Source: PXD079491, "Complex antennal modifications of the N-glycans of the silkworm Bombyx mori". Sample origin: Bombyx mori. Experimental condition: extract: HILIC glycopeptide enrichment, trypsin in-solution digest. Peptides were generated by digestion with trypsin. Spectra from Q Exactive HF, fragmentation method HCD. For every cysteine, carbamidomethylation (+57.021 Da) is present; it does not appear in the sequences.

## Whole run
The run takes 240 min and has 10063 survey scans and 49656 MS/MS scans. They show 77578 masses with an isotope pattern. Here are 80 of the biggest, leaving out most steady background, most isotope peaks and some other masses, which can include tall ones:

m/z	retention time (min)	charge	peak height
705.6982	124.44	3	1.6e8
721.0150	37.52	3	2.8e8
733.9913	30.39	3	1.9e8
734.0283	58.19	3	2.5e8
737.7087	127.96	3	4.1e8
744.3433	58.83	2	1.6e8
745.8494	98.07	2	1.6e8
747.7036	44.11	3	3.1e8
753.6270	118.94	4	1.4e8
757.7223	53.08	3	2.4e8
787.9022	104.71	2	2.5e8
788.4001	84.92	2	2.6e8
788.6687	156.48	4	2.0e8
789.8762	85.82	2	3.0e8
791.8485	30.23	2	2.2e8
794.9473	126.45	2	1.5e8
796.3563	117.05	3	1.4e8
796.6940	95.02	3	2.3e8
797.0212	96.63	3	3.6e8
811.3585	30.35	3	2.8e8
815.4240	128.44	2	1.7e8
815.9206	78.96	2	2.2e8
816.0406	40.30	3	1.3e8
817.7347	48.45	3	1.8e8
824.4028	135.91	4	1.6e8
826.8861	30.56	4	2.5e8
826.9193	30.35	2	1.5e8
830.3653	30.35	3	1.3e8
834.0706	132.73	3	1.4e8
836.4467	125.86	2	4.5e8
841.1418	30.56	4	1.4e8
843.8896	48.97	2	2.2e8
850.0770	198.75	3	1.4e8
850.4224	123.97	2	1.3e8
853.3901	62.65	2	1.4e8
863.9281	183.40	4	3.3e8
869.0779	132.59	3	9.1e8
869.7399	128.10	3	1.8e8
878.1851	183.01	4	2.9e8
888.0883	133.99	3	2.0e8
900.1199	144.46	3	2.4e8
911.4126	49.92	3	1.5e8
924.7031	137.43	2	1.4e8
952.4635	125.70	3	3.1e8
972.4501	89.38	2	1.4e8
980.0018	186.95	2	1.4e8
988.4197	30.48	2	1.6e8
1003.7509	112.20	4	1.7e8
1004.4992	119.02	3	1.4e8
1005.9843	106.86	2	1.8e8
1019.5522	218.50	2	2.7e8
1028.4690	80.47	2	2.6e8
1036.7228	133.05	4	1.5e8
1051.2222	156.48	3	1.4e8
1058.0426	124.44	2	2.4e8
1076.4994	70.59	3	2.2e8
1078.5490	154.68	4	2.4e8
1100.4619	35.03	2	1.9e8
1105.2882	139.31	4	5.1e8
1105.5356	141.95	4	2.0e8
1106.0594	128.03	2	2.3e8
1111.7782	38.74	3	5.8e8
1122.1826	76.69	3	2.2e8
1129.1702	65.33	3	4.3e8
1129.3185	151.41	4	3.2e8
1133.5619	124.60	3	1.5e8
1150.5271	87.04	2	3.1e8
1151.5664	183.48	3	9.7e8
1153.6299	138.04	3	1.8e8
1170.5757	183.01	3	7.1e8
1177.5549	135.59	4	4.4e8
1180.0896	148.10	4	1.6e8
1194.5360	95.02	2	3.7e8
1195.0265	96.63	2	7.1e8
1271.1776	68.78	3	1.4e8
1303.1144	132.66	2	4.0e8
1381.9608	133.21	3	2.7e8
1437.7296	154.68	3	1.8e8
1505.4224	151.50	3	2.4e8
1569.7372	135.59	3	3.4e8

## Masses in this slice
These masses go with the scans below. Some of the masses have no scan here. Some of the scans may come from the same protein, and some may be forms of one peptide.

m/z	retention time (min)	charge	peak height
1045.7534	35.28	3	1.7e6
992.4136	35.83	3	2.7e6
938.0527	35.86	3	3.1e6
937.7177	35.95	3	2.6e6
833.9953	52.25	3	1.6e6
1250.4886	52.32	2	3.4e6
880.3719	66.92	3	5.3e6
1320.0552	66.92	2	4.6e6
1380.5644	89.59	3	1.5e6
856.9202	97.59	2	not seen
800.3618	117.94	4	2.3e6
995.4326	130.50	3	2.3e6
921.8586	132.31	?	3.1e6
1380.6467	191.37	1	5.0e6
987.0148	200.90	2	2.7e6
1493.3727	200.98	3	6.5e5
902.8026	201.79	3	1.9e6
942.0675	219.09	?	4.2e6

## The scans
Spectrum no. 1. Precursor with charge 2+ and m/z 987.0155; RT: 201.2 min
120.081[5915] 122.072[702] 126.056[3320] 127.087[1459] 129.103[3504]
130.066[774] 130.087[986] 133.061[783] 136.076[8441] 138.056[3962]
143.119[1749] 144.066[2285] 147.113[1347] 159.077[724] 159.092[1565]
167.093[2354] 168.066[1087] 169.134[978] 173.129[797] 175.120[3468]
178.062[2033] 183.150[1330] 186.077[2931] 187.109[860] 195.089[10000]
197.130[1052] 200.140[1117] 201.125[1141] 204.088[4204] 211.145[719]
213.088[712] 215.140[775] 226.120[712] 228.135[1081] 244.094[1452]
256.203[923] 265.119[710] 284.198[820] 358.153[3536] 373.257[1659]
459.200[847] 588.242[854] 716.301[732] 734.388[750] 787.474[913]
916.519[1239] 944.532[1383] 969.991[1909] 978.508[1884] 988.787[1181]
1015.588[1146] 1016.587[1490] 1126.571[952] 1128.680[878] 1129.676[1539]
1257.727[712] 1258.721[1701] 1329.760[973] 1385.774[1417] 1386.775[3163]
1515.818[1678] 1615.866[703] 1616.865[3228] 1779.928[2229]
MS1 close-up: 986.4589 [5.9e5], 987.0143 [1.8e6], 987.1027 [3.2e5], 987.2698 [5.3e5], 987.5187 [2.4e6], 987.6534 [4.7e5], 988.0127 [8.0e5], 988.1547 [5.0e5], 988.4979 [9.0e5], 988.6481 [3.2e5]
Leading candidate: GHYTEGAELVESVLDVVR
Certainty: 0.99
From: Tubulin beta chain (A0A8R2AQM0)
Peak annotations:
  195.09 b(2)
  136.08 Y immonium
  358.15 b(3)
  175.12 y(1)
  167.09 a(2)
  978.51 precursor-NH3 2+
  373.26 y(3)
  1385.77 y(13)
  916.52 y(8)
  1015.59 y(9)
  787.47 y(7)
  1128.68 y(10)
  588.24 b(5)
  459.20 b(4)
  716.30 b(7)
  1257.73 y(11)
  1615.87 y(15)

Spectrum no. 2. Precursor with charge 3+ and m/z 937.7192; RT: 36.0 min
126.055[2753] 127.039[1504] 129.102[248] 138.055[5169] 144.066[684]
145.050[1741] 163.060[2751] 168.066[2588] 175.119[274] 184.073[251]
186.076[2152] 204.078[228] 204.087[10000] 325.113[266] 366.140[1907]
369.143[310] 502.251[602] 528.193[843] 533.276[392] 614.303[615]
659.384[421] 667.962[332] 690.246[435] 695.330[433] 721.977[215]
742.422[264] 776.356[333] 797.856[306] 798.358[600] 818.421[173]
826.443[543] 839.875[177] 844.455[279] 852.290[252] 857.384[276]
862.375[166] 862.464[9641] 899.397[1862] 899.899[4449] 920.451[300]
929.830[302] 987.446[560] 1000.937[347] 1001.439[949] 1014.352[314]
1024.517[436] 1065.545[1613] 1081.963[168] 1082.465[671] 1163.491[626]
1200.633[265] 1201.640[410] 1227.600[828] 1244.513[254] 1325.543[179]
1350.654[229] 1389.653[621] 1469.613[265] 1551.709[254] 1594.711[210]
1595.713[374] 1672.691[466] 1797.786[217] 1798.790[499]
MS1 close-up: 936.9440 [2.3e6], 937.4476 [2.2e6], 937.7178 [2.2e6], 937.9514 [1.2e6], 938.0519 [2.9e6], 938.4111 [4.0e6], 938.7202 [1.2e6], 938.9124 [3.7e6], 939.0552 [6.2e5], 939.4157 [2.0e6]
Leading candidate: no reliable match

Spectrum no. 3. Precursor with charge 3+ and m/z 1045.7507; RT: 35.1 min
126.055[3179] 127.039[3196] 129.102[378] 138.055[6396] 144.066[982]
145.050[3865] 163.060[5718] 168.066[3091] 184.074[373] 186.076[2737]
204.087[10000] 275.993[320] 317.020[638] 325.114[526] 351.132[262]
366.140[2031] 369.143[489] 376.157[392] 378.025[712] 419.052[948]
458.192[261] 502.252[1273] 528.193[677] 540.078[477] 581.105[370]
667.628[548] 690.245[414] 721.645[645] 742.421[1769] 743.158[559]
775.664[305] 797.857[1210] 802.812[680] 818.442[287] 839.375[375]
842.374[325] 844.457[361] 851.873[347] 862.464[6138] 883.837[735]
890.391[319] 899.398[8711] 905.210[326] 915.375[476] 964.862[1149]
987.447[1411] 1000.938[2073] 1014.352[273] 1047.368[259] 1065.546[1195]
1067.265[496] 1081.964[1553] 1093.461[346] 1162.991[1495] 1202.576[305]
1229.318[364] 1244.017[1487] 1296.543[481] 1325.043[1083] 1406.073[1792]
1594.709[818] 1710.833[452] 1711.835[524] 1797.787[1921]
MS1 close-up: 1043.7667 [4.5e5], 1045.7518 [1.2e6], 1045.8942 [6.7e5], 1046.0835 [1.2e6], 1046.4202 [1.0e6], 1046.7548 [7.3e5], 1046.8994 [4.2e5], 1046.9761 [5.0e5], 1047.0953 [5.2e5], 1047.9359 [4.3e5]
Leading candidate: YN[Glycan:HexNAc2Hex7]DSKPCEVPEEK
Certainty: 0.90
From: Hemolin (A0A8R2G963)
Peak annotations:
  204.09 HexNAc
  899.40 Y1 2+
  138.06 HexNAc fragment
  168.07 HexNAc-2H2O
  186.08 HexNAc-H2O
  1000.94 Y2 2+
  366.14 HexHexNAc
  1797.79 Y1
  1081.96 Y3 2+
  1162.99 Y4 2+
  1244.02 Y5 2+
  987.45 y(8)
  502.25 y(4)
  797.86 Y0 2+
  144.07 HexNAc fragment
  1594.71 Y0
  528.19 Hex2HexNAc
  721.65 Y3 3+
  667.63 Y2 3+
  129.10 y(1)-H2O
  1093.46 b(9)
  890.39 y(7)
  1202.58 y(10)
  775.66 Y4 3+

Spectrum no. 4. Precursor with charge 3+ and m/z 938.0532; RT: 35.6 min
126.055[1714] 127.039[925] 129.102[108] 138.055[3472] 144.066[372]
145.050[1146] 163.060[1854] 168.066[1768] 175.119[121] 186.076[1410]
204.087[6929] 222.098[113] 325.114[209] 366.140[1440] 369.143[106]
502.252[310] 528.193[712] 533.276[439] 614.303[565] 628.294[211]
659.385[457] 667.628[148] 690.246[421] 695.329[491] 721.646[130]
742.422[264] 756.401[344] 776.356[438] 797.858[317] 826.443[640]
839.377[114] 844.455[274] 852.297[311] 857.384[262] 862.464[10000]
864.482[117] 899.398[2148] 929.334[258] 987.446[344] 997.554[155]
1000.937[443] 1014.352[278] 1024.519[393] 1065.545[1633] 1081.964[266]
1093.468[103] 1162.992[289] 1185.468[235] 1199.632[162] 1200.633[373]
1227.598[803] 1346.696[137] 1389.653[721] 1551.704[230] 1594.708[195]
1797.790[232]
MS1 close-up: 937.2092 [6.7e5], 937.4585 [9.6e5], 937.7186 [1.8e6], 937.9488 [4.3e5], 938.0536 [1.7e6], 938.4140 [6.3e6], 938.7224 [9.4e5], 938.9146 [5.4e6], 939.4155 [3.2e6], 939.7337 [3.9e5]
Leading candidate: unidentified

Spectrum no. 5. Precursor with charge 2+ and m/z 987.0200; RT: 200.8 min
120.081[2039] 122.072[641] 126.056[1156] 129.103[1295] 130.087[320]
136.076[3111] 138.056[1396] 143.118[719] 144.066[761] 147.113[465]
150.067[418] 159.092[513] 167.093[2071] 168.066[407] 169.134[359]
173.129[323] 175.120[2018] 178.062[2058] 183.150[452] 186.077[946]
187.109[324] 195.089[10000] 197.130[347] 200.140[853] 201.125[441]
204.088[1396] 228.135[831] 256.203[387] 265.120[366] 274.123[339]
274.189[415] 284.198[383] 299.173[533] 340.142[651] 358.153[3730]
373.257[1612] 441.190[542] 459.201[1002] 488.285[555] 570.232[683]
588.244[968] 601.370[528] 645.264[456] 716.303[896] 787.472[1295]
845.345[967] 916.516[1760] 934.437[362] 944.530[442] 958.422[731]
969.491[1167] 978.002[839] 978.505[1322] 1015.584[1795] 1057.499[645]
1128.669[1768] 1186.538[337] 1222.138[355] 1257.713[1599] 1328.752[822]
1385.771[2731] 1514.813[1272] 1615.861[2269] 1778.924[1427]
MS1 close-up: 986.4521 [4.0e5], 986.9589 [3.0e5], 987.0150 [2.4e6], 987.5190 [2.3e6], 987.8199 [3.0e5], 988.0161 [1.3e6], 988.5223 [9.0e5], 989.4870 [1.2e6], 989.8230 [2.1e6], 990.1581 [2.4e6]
Same precursor as scan 1 and at about the same time. The peaks in common include that scan's y(3), y(7), y(8), y(9), y(10), y(11), y(13) and y(15).
Leading candidate: GHYTEGAELVESVLDVVR
Certainty: 0.99
From: Tubulin beta chain (A0A8R2AQM0)
Peak annotations:
  195.09 b(2)
  358.15 b(3)
  136.08 Y immonium
  1385.77 y(13)
  1615.86 y(15)
  167.09 a(2)
  175.12 y(1)
  1015.58 y(9)
  1128.67 y(10)
  916.52 y(8)
  373.26 y(3)
  1257.71 y(11)
  1778.92 y(16)
  978.51 precursor-H2O 2+ isotope
  787.47 y(7)
  1514.81 y(14)
  459.20 b(4)
  588.24 b(5)
  845.35 b(8)
  716.30 b(7)
  978.00 precursor-H2O 2+
  1328.75 y(12)
  958.42 b(9)
  570.23 b(5)-H2O
  340.14 b(3)-H2O
  1057.50 b(10)
  488.29 y(4)
  441.19 b(4)-H2O
  601.37 y(5)
  645.26 b(6)
  274.19 y(2)
  265.12 internal YT
  1186.54 b(11)
  187.11 internal SV

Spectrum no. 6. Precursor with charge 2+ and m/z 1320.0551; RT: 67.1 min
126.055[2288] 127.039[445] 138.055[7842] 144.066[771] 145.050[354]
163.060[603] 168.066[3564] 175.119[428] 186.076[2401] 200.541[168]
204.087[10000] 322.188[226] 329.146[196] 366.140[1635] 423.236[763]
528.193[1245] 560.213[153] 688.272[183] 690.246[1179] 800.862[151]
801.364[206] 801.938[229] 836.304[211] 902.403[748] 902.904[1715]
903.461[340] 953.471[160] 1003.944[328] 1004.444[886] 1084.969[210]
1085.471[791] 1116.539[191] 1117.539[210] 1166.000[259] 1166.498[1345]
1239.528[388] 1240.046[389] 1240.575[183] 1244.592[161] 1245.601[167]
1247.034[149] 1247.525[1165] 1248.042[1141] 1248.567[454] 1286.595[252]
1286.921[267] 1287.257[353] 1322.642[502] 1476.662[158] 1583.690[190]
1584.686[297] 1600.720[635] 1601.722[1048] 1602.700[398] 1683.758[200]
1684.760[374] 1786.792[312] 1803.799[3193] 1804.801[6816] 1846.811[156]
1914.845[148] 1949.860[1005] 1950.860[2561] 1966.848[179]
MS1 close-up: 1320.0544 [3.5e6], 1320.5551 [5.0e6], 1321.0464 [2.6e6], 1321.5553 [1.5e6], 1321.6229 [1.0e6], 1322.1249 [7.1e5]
Leading candidate: AEQCAQYNN[Glycan:HexNAc2Hex3Fuc1]VTFR
Certainty: 0.90
From: Hemolin (A0A8R2G963)
Peak annotations:
  204.09 HexNAc
  138.06 HexNAc fragment
  1804.80 Y1 isotope
  168.07 HexNAc-2H2O
  1803.80 Y1
  186.08 HexNAc-H2O
  366.14 HexHexNAc
  528.19 Hex2HexNAc
  1601.72 Y0 isotope
  1949.86 Y1+Fuc
  144.07 HexNAc fragment
  423.24 y(3)
  902.40 Y1 2+
  1600.72 Y0
  175.12 y(1)
  1003.94 Y2 2+
  1166.00 Y4 2+
  322.19 y(2)
  1084.97 Y3 2+
  801.36 Y0 2+ isotope
  329.15 b(3)
  688.27 b(6)
  560.21 b(5)
  800.86 Y0 2+

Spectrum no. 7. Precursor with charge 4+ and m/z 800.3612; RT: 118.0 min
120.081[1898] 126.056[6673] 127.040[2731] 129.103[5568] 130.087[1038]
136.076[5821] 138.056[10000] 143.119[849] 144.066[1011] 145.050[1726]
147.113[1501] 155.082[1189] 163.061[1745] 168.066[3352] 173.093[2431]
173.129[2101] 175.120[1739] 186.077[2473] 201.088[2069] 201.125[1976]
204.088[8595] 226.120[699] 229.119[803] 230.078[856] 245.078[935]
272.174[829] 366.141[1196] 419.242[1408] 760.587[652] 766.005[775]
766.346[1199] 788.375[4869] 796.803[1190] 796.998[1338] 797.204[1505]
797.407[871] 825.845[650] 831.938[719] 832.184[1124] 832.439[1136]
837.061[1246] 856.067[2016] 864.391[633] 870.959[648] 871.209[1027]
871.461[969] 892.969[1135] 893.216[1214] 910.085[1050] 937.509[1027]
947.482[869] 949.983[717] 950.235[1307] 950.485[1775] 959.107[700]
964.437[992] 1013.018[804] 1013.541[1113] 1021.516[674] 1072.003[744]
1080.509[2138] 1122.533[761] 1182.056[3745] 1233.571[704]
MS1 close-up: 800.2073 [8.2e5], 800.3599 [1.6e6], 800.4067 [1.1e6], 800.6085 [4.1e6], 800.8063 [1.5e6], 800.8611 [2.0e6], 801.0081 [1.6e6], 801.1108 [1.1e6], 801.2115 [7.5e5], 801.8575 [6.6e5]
Leading candidate: SKNGTYYLNGDYHIDFPR with an N-glycan of about 1038 Da, composition not settled
Certainty: 0.90
From: Hemolin (A0A8R2G963)
Peak annotations:
  138.06 HexNAc fragment
  204.09 HexNAc
  136.08 Y immonium
  788.38 Y1 3+
  1182.06 Y1 2+
  168.07 HexNAc-2H2O
  186.08 HexNAc-H2O
  1080.51 b(10)-H2O
  856.07 Y2 3+
  201.13 internal ID-CO
  120.08 F immonium
  175.12 y(1)
  419.24 y(3)
  837.06 Y1+Fuc 3+
  366.14 HexHexNAc
  910.09 Y3 3+
  144.07 HexNAc fragment
  964.44 y(16)-NH3 2+
  947.48 y(7)
  272.17 y(2)
  229.12 internal ID
  1233.57 y(10)

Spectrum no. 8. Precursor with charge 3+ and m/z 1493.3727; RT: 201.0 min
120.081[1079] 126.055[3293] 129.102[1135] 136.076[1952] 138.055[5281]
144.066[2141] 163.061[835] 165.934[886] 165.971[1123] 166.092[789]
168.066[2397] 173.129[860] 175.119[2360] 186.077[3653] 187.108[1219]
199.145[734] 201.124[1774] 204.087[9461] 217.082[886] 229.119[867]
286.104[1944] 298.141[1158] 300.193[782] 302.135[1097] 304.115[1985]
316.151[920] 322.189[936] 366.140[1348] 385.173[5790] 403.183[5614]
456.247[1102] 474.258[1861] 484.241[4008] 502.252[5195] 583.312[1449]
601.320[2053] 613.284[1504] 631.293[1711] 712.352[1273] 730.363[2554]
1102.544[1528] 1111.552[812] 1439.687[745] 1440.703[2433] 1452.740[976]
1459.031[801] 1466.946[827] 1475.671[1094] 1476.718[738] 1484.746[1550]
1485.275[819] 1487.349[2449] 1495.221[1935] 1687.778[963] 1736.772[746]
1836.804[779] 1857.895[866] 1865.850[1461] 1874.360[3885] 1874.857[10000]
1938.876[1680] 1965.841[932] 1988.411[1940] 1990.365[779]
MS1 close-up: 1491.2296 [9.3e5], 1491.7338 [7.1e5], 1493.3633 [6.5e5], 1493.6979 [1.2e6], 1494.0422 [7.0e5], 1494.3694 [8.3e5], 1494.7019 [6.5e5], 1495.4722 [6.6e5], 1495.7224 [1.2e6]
Leading candidate: SDTVVEPYNATLSVHQLVENTDETFCIDNEALYDICFR
Certainty: 0.60
Other candidates: other (prob. 0.40)
From: Tubulin beta chain (A0A8R2AQM0), if the peptide is right
Peak annotations:
  385.17 b(4)-H2O
  403.18 b(4)
  502.25 b(5)
  484.24 b(5)-H2O
  1487.35 precursor-H2O 3+
  175.12 y(1)
  304.12 b(3)
  136.08 Y immonium
  286.10 b(3)-H2O
  474.26 a(5)
  631.29 b(6)
  613.28 b(6)-H2O
  298.14 internal DTV-H2O
  456.25 internal LVEN
  1475.67 b(26) 2+
  120.08 F immonium
  322.19 y(2)
  316.15 internal DTV
  300.19 internal TVV
  1476.72 b(14)

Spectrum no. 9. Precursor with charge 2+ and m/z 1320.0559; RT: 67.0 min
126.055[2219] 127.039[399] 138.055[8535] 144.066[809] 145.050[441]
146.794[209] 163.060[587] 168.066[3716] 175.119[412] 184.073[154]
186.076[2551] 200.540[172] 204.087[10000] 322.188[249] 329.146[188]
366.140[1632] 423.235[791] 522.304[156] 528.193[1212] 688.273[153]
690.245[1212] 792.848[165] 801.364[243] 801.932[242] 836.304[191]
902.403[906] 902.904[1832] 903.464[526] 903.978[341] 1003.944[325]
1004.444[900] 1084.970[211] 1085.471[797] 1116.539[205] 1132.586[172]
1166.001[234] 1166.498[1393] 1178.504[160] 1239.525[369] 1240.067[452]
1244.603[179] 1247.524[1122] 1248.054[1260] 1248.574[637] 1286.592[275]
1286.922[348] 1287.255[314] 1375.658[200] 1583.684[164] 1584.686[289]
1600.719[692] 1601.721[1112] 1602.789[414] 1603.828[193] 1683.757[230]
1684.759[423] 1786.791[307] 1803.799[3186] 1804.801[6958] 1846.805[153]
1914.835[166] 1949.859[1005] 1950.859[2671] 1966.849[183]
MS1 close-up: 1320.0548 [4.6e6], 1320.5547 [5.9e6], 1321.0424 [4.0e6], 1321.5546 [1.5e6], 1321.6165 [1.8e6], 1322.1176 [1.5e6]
Leading candidate: AEQCAQYNN[Glycan:HexNAc2Hex3Fuc1]VTFR
Certainty: 0.90
From: Hemolin (A0A8R2G963)
Peak annotations:
  204.09 HexNAc
  138.06 HexNAc fragment
  168.07 HexNAc-2H2O
  1803.80 Y1
  186.08 HexNAc-H2O
  902.90 Y1 2+ isotope
  366.14 HexHexNAc
  528.19 Hex2HexNAc
  1601.72 Y0 isotope
  1949.86 Y1+Fuc
  902.40 Y1 2+
  144.07 HexNAc fragment
  423.24 y(3)
  1600.72 Y0
  175.12 y(1)
  1003.94 Y2 2+
  322.19 y(2)
  1166.00 Y4 2+
  1084.97 Y3 2+
  329.15 b(3)
  522.30 y(4)
  688.27 b(6)

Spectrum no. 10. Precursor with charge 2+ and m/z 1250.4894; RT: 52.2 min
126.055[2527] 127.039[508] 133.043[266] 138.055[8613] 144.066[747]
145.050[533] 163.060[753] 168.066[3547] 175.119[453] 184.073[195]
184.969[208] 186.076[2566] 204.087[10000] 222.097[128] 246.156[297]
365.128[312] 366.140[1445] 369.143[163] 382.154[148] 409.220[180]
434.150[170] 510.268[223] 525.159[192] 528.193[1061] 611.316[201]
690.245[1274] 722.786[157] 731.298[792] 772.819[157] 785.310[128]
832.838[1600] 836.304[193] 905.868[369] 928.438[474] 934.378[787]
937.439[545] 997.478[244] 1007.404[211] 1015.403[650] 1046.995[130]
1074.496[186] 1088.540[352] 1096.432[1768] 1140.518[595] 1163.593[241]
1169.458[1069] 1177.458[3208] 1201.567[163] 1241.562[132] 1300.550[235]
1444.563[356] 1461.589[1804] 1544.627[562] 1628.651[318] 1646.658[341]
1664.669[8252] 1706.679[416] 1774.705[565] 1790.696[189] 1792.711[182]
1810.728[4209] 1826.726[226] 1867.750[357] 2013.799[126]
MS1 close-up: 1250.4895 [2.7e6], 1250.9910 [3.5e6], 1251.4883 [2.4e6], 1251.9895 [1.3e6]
Leading candidate: FGCCPDN[Glycan:HexNAc2Hex3Fuc1]TTYAR
Certainty: 0.90
From: Hemolin (A0A8R2G963)
Peak annotations:
  204.09 HexNAc
  138.06 HexNAc fragment
  1664.67 Y1
  1810.73 Y1+Fuc
  168.07 HexNAc-2H2O
  1177.46 Y5 2+
  186.08 HexNAc-H2O
  1461.59 Y0
  1096.43 Y4 2+
  832.84 Y1 2+
  366.14 HexHexNAc
  528.19 Hex2HexNAc
  731.30 Y0 2+
  934.38 Y2 2+
  144.07 HexNAc fragment
  1015.40 Y3 2+
  937.44 y(8)
  175.12 y(1)
  905.87 Y1+Fuc 2+
  1867.75 Y2
  365.13 b(3)
  246.16 y(2)
  133.04 C(cam) immonium
  510.27 y(4)
  1007.40 Y2+Fuc 2+
  611.32 y(5)
  525.16 b(4)
  409.22 y(3)
  2013.80 Y2+Fuc

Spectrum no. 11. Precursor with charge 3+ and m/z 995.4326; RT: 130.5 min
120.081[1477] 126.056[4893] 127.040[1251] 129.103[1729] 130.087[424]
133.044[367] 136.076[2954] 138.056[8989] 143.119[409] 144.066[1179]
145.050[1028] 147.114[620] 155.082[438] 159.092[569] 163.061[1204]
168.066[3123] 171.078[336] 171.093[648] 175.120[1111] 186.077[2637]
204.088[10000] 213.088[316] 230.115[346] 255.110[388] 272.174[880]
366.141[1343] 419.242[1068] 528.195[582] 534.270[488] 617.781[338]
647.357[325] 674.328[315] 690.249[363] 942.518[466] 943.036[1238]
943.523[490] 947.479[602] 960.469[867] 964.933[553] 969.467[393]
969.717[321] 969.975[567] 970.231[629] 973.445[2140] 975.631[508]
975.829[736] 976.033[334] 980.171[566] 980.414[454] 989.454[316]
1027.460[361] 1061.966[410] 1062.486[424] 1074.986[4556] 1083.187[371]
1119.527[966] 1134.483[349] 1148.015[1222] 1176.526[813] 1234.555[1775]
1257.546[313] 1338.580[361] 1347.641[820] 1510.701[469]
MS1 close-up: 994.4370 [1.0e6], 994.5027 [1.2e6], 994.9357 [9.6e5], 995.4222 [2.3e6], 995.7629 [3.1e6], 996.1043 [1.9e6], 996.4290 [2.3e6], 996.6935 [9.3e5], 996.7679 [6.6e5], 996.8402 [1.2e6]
Leading candidate: no reliable match

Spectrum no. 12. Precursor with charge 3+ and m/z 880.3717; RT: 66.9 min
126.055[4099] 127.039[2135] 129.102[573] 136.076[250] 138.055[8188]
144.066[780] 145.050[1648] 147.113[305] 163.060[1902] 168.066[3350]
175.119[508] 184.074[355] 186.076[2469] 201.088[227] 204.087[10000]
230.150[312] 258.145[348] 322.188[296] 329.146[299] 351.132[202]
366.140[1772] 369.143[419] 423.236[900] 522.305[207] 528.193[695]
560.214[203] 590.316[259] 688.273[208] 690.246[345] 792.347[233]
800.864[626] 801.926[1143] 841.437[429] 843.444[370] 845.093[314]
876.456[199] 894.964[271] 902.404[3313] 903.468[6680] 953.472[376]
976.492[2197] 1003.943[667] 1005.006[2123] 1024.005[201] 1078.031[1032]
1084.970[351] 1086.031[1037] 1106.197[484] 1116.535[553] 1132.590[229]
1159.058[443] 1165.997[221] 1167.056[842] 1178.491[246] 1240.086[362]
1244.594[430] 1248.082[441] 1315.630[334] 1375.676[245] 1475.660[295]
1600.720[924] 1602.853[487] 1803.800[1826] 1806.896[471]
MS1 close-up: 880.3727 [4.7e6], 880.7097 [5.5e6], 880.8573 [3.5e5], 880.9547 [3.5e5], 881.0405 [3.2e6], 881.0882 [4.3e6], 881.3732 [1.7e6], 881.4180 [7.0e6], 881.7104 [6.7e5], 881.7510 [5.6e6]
Leading candidate: AEQCAQYNN[Glycan:HexNAc2Hex3Fuc1]VTFR
Certainty: 0.90
From: Hemolin (A0A8R2G963)
Peak annotations:
  204.09 HexNAc
  138.06 HexNAc fragment
  168.07 HexNAc-2H2O
  902.40 Y1 2+
  186.08 HexNAc-H2O
  1803.80 Y1
  366.14 HexHexNAc
  1600.72 Y0
  423.24 y(3)
  144.07 HexNAc fragment
  528.19 Hex2HexNAc
  1003.94 Y2 2+
  800.86 Y0 2+
  175.12 y(1)
  1084.97 Y3 2+
  329.15 b(3)
  322.19 y(2)
  136.08 Y immonium
  1178.49 b(10)
  201.09 b(2)
  1166.00 Y4 2+
  688.27 b(6)
  522.31 y(4)
  560.21 b(5)

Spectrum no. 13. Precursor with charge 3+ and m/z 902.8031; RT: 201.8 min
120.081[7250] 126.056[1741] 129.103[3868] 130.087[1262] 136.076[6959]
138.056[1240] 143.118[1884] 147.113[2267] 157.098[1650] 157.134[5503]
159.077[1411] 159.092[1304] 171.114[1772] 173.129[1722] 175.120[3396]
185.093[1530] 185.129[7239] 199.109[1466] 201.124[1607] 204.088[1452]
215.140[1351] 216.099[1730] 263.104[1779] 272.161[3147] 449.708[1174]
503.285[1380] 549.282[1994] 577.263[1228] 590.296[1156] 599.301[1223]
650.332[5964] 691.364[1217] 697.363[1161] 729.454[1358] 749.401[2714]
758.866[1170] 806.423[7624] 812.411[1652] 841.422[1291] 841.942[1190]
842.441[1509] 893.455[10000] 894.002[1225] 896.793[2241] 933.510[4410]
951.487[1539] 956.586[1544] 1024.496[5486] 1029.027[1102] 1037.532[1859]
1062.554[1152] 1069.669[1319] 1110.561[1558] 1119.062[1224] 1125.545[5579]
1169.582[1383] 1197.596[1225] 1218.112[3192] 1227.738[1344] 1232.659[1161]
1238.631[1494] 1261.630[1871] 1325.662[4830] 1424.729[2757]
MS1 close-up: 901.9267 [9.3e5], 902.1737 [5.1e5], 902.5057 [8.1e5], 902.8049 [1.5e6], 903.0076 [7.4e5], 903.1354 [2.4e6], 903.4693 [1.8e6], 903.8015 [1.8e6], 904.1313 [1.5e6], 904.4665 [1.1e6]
Leading candidate: LASPTYGDLNHLVSLTMSGVTTCLR
Certainty: 0.99
From: Tubulin beta chain (A0A8R2AQM0)
Peak annotations:
  893.46 y(8)
  806.42 y(7)
  185.13 b(2)
  136.08 Y immonium
  650.33 y(5)
  1125.55 y(10)
  157.13 a(2)
  1024.50 y(9)
  1325.66 y(12)
  129.10 internal GV-CO
  175.12 y(1)
  1218.11 y(22) 2+
  272.16 b(3)
  1424.73 y(13)
  749.40 y(6)
  896.79 precursor-H2O 3+
  549.28 y(4)
  1261.63 y(23) 2+
  1037.53 y(19) 2+
  171.11 internal PT-CO
  173.13 internal SL-CO
  812.41 y(22) 3+
  157.10 internal GV
  201.12 internal SL
  185.09 internal SP
  842.44 b(16) 2+ isotope
  1238.63 y(11)
  199.11 internal PT
  159.08 internal AS
  1169.58 y(21) 2+
  215.14 internal LT
  841.42 y(23) 3+
  1119.06 y(20) 2+
  691.36 b(13) 2+
  841.94 b(16) 2+
  1029.03 b(20) 2+

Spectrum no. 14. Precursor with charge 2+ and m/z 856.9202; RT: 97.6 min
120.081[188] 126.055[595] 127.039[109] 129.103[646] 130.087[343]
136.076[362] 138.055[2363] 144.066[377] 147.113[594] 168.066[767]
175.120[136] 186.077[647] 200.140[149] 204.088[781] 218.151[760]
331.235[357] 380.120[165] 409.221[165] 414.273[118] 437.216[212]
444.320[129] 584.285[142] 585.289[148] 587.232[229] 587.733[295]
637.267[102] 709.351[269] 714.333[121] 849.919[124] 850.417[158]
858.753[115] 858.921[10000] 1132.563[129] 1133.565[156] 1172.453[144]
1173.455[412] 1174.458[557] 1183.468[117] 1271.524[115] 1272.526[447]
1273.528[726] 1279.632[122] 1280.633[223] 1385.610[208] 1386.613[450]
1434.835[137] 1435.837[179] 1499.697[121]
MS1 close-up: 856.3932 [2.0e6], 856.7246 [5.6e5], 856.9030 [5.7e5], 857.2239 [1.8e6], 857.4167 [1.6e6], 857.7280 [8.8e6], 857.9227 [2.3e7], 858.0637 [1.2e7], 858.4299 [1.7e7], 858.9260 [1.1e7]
Leading candidate: none found

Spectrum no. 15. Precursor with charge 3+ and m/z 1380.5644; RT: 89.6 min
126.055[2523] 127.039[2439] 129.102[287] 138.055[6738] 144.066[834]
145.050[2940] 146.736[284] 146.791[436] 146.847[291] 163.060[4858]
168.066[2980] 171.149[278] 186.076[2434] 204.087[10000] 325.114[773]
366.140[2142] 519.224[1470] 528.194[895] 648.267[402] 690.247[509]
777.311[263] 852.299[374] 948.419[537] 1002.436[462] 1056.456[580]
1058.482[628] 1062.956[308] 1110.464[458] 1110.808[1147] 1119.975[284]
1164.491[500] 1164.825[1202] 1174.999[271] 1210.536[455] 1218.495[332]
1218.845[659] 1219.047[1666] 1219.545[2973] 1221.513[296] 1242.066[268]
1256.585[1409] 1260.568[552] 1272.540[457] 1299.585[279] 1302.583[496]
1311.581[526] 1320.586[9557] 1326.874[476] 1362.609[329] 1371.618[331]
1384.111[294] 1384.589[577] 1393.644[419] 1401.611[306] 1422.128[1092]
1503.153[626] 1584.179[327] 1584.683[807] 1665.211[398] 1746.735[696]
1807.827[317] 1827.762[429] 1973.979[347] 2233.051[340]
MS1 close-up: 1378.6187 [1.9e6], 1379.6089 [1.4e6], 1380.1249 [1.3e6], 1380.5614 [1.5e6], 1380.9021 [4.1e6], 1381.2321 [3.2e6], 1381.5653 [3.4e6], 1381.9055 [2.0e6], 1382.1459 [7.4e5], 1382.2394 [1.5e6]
Leading candidate: VVN[Glycan:HexNAc2Hex8]SSFCSYHPTPALEEPCDK
Certainty: 0.90
From: Hemolin (A0A8R2G963)
Peak annotations:
  204.09 HexNAc
  1320.59 Y1 2+
  138.06 HexNAc fragment
  168.07 HexNAc-2H2O
  1219.55 Y0 2+ isotope
  186.08 HexNAc-H2O
  366.14 HexHexNAc
  1219.05 Y0 2+
  519.22 y(4)
  1256.59 y(11)
  1110.81 Y5 3+ isotope
  1422.13 Y2 2+
  528.19 Hex2HexNAc
  144.07 HexNAc fragment
  1584.68 Y4 2+ isotope
  1058.48 y(9)
  1503.15 Y3 2+
  1056.46 Y4 3+
  948.42 Y2 3+
  1164.49 b(10)-NH3
  1002.44 Y3 3+
  1110.46 Y5 3+
  1393.64 y(12)
  648.27 y(5)
  1665.21 Y5 2+
  1584.18 Y4 2+
  1062.96 y(18) 2+
  129.10 y(1)-H2O
  1119.98 y(19) 2+
  171.15 a(2)
  777.31 y(6)

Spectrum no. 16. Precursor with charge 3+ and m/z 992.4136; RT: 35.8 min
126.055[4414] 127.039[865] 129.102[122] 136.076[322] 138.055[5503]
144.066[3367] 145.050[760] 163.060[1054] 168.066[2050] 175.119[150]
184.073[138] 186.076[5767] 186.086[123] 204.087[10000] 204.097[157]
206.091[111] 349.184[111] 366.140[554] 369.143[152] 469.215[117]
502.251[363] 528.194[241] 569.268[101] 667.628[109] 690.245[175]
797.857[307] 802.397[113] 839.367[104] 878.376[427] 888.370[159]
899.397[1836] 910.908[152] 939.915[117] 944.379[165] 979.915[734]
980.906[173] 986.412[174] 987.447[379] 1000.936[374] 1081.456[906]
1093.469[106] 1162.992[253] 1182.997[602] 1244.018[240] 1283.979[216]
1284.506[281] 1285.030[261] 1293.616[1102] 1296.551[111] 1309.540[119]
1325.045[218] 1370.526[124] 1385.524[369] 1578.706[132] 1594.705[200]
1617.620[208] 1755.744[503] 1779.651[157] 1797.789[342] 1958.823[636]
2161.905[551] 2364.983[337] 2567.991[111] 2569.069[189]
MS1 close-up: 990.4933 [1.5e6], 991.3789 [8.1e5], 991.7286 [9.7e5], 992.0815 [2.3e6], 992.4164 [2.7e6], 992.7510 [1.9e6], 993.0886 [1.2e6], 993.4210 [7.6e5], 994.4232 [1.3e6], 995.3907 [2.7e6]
Leading candidate: unassigned

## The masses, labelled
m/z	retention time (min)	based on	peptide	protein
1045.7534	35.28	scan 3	YN[Glycan:HexNAc2Hex7]DSKPCEVPEEK	Hemolin (A0A8R2G963)
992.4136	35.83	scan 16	unlabelled	-
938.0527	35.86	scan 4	unlabelled	-
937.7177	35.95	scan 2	unlabelled	-
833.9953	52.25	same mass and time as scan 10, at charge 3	FGCCPDN[Glycan:HexNAc2Hex3Fuc1]TTYAR	Hemolin (A0A8R2G963)
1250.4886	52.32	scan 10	FGCCPDN[Glycan:HexNAc2Hex3Fuc1]TTYAR	Hemolin (A0A8R2G963)
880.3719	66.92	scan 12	AEQCAQYNN[Glycan:HexNAc2Hex3Fuc1]VTFR	Hemolin (A0A8R2G963)
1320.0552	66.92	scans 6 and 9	AEQCAQYNN[Glycan:HexNAc2Hex3Fuc1]VTFR	Hemolin (A0A8R2G963)
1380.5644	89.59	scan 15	VVN[Glycan:HexNAc2Hex8]SSFCSYHPTPALEEPCDK	Hemolin (A0A8R2G963)
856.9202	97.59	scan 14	unlabelled	-
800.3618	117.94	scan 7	SKNGTYYLNGDYHIDFPR carrying about 1038 Da of N-glycan of unsettled composition	Hemolin (A0A8R2G963)
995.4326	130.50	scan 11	unlabelled	-
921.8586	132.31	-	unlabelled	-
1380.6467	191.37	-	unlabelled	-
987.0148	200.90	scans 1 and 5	GHYTEGAELVESVLDVVR	Tubulin beta chain (A0A8R2AQM0)
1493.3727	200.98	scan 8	SDTVVEPYNATLSVHQLVENTDETFCIDNEALYDICFR (uncertain)	Tubulin beta chain (A0A8R2AQM0), if the peptide is right
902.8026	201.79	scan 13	LASPTYGDLNHLVSLTMSGVTTCLR	Tubulin beta chain (A0A8R2AQM0)
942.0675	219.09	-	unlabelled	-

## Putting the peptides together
- Scans 1, 5 and 13: 2 peptides of Tubulin beta chain (A0A8R2AQM0). These scans cover residues 105-122 and 218-242 of its 451 residues. Scan 8 may belong here too.
- Scans 3, 6, 7, 9, 10, 12 and 15: 5 peptides of Hemolin (A0A8R2G963). These scans cover residues 121-133, 260-277, 555-575, 630-642 and 1726-1737 of its 3387 residues.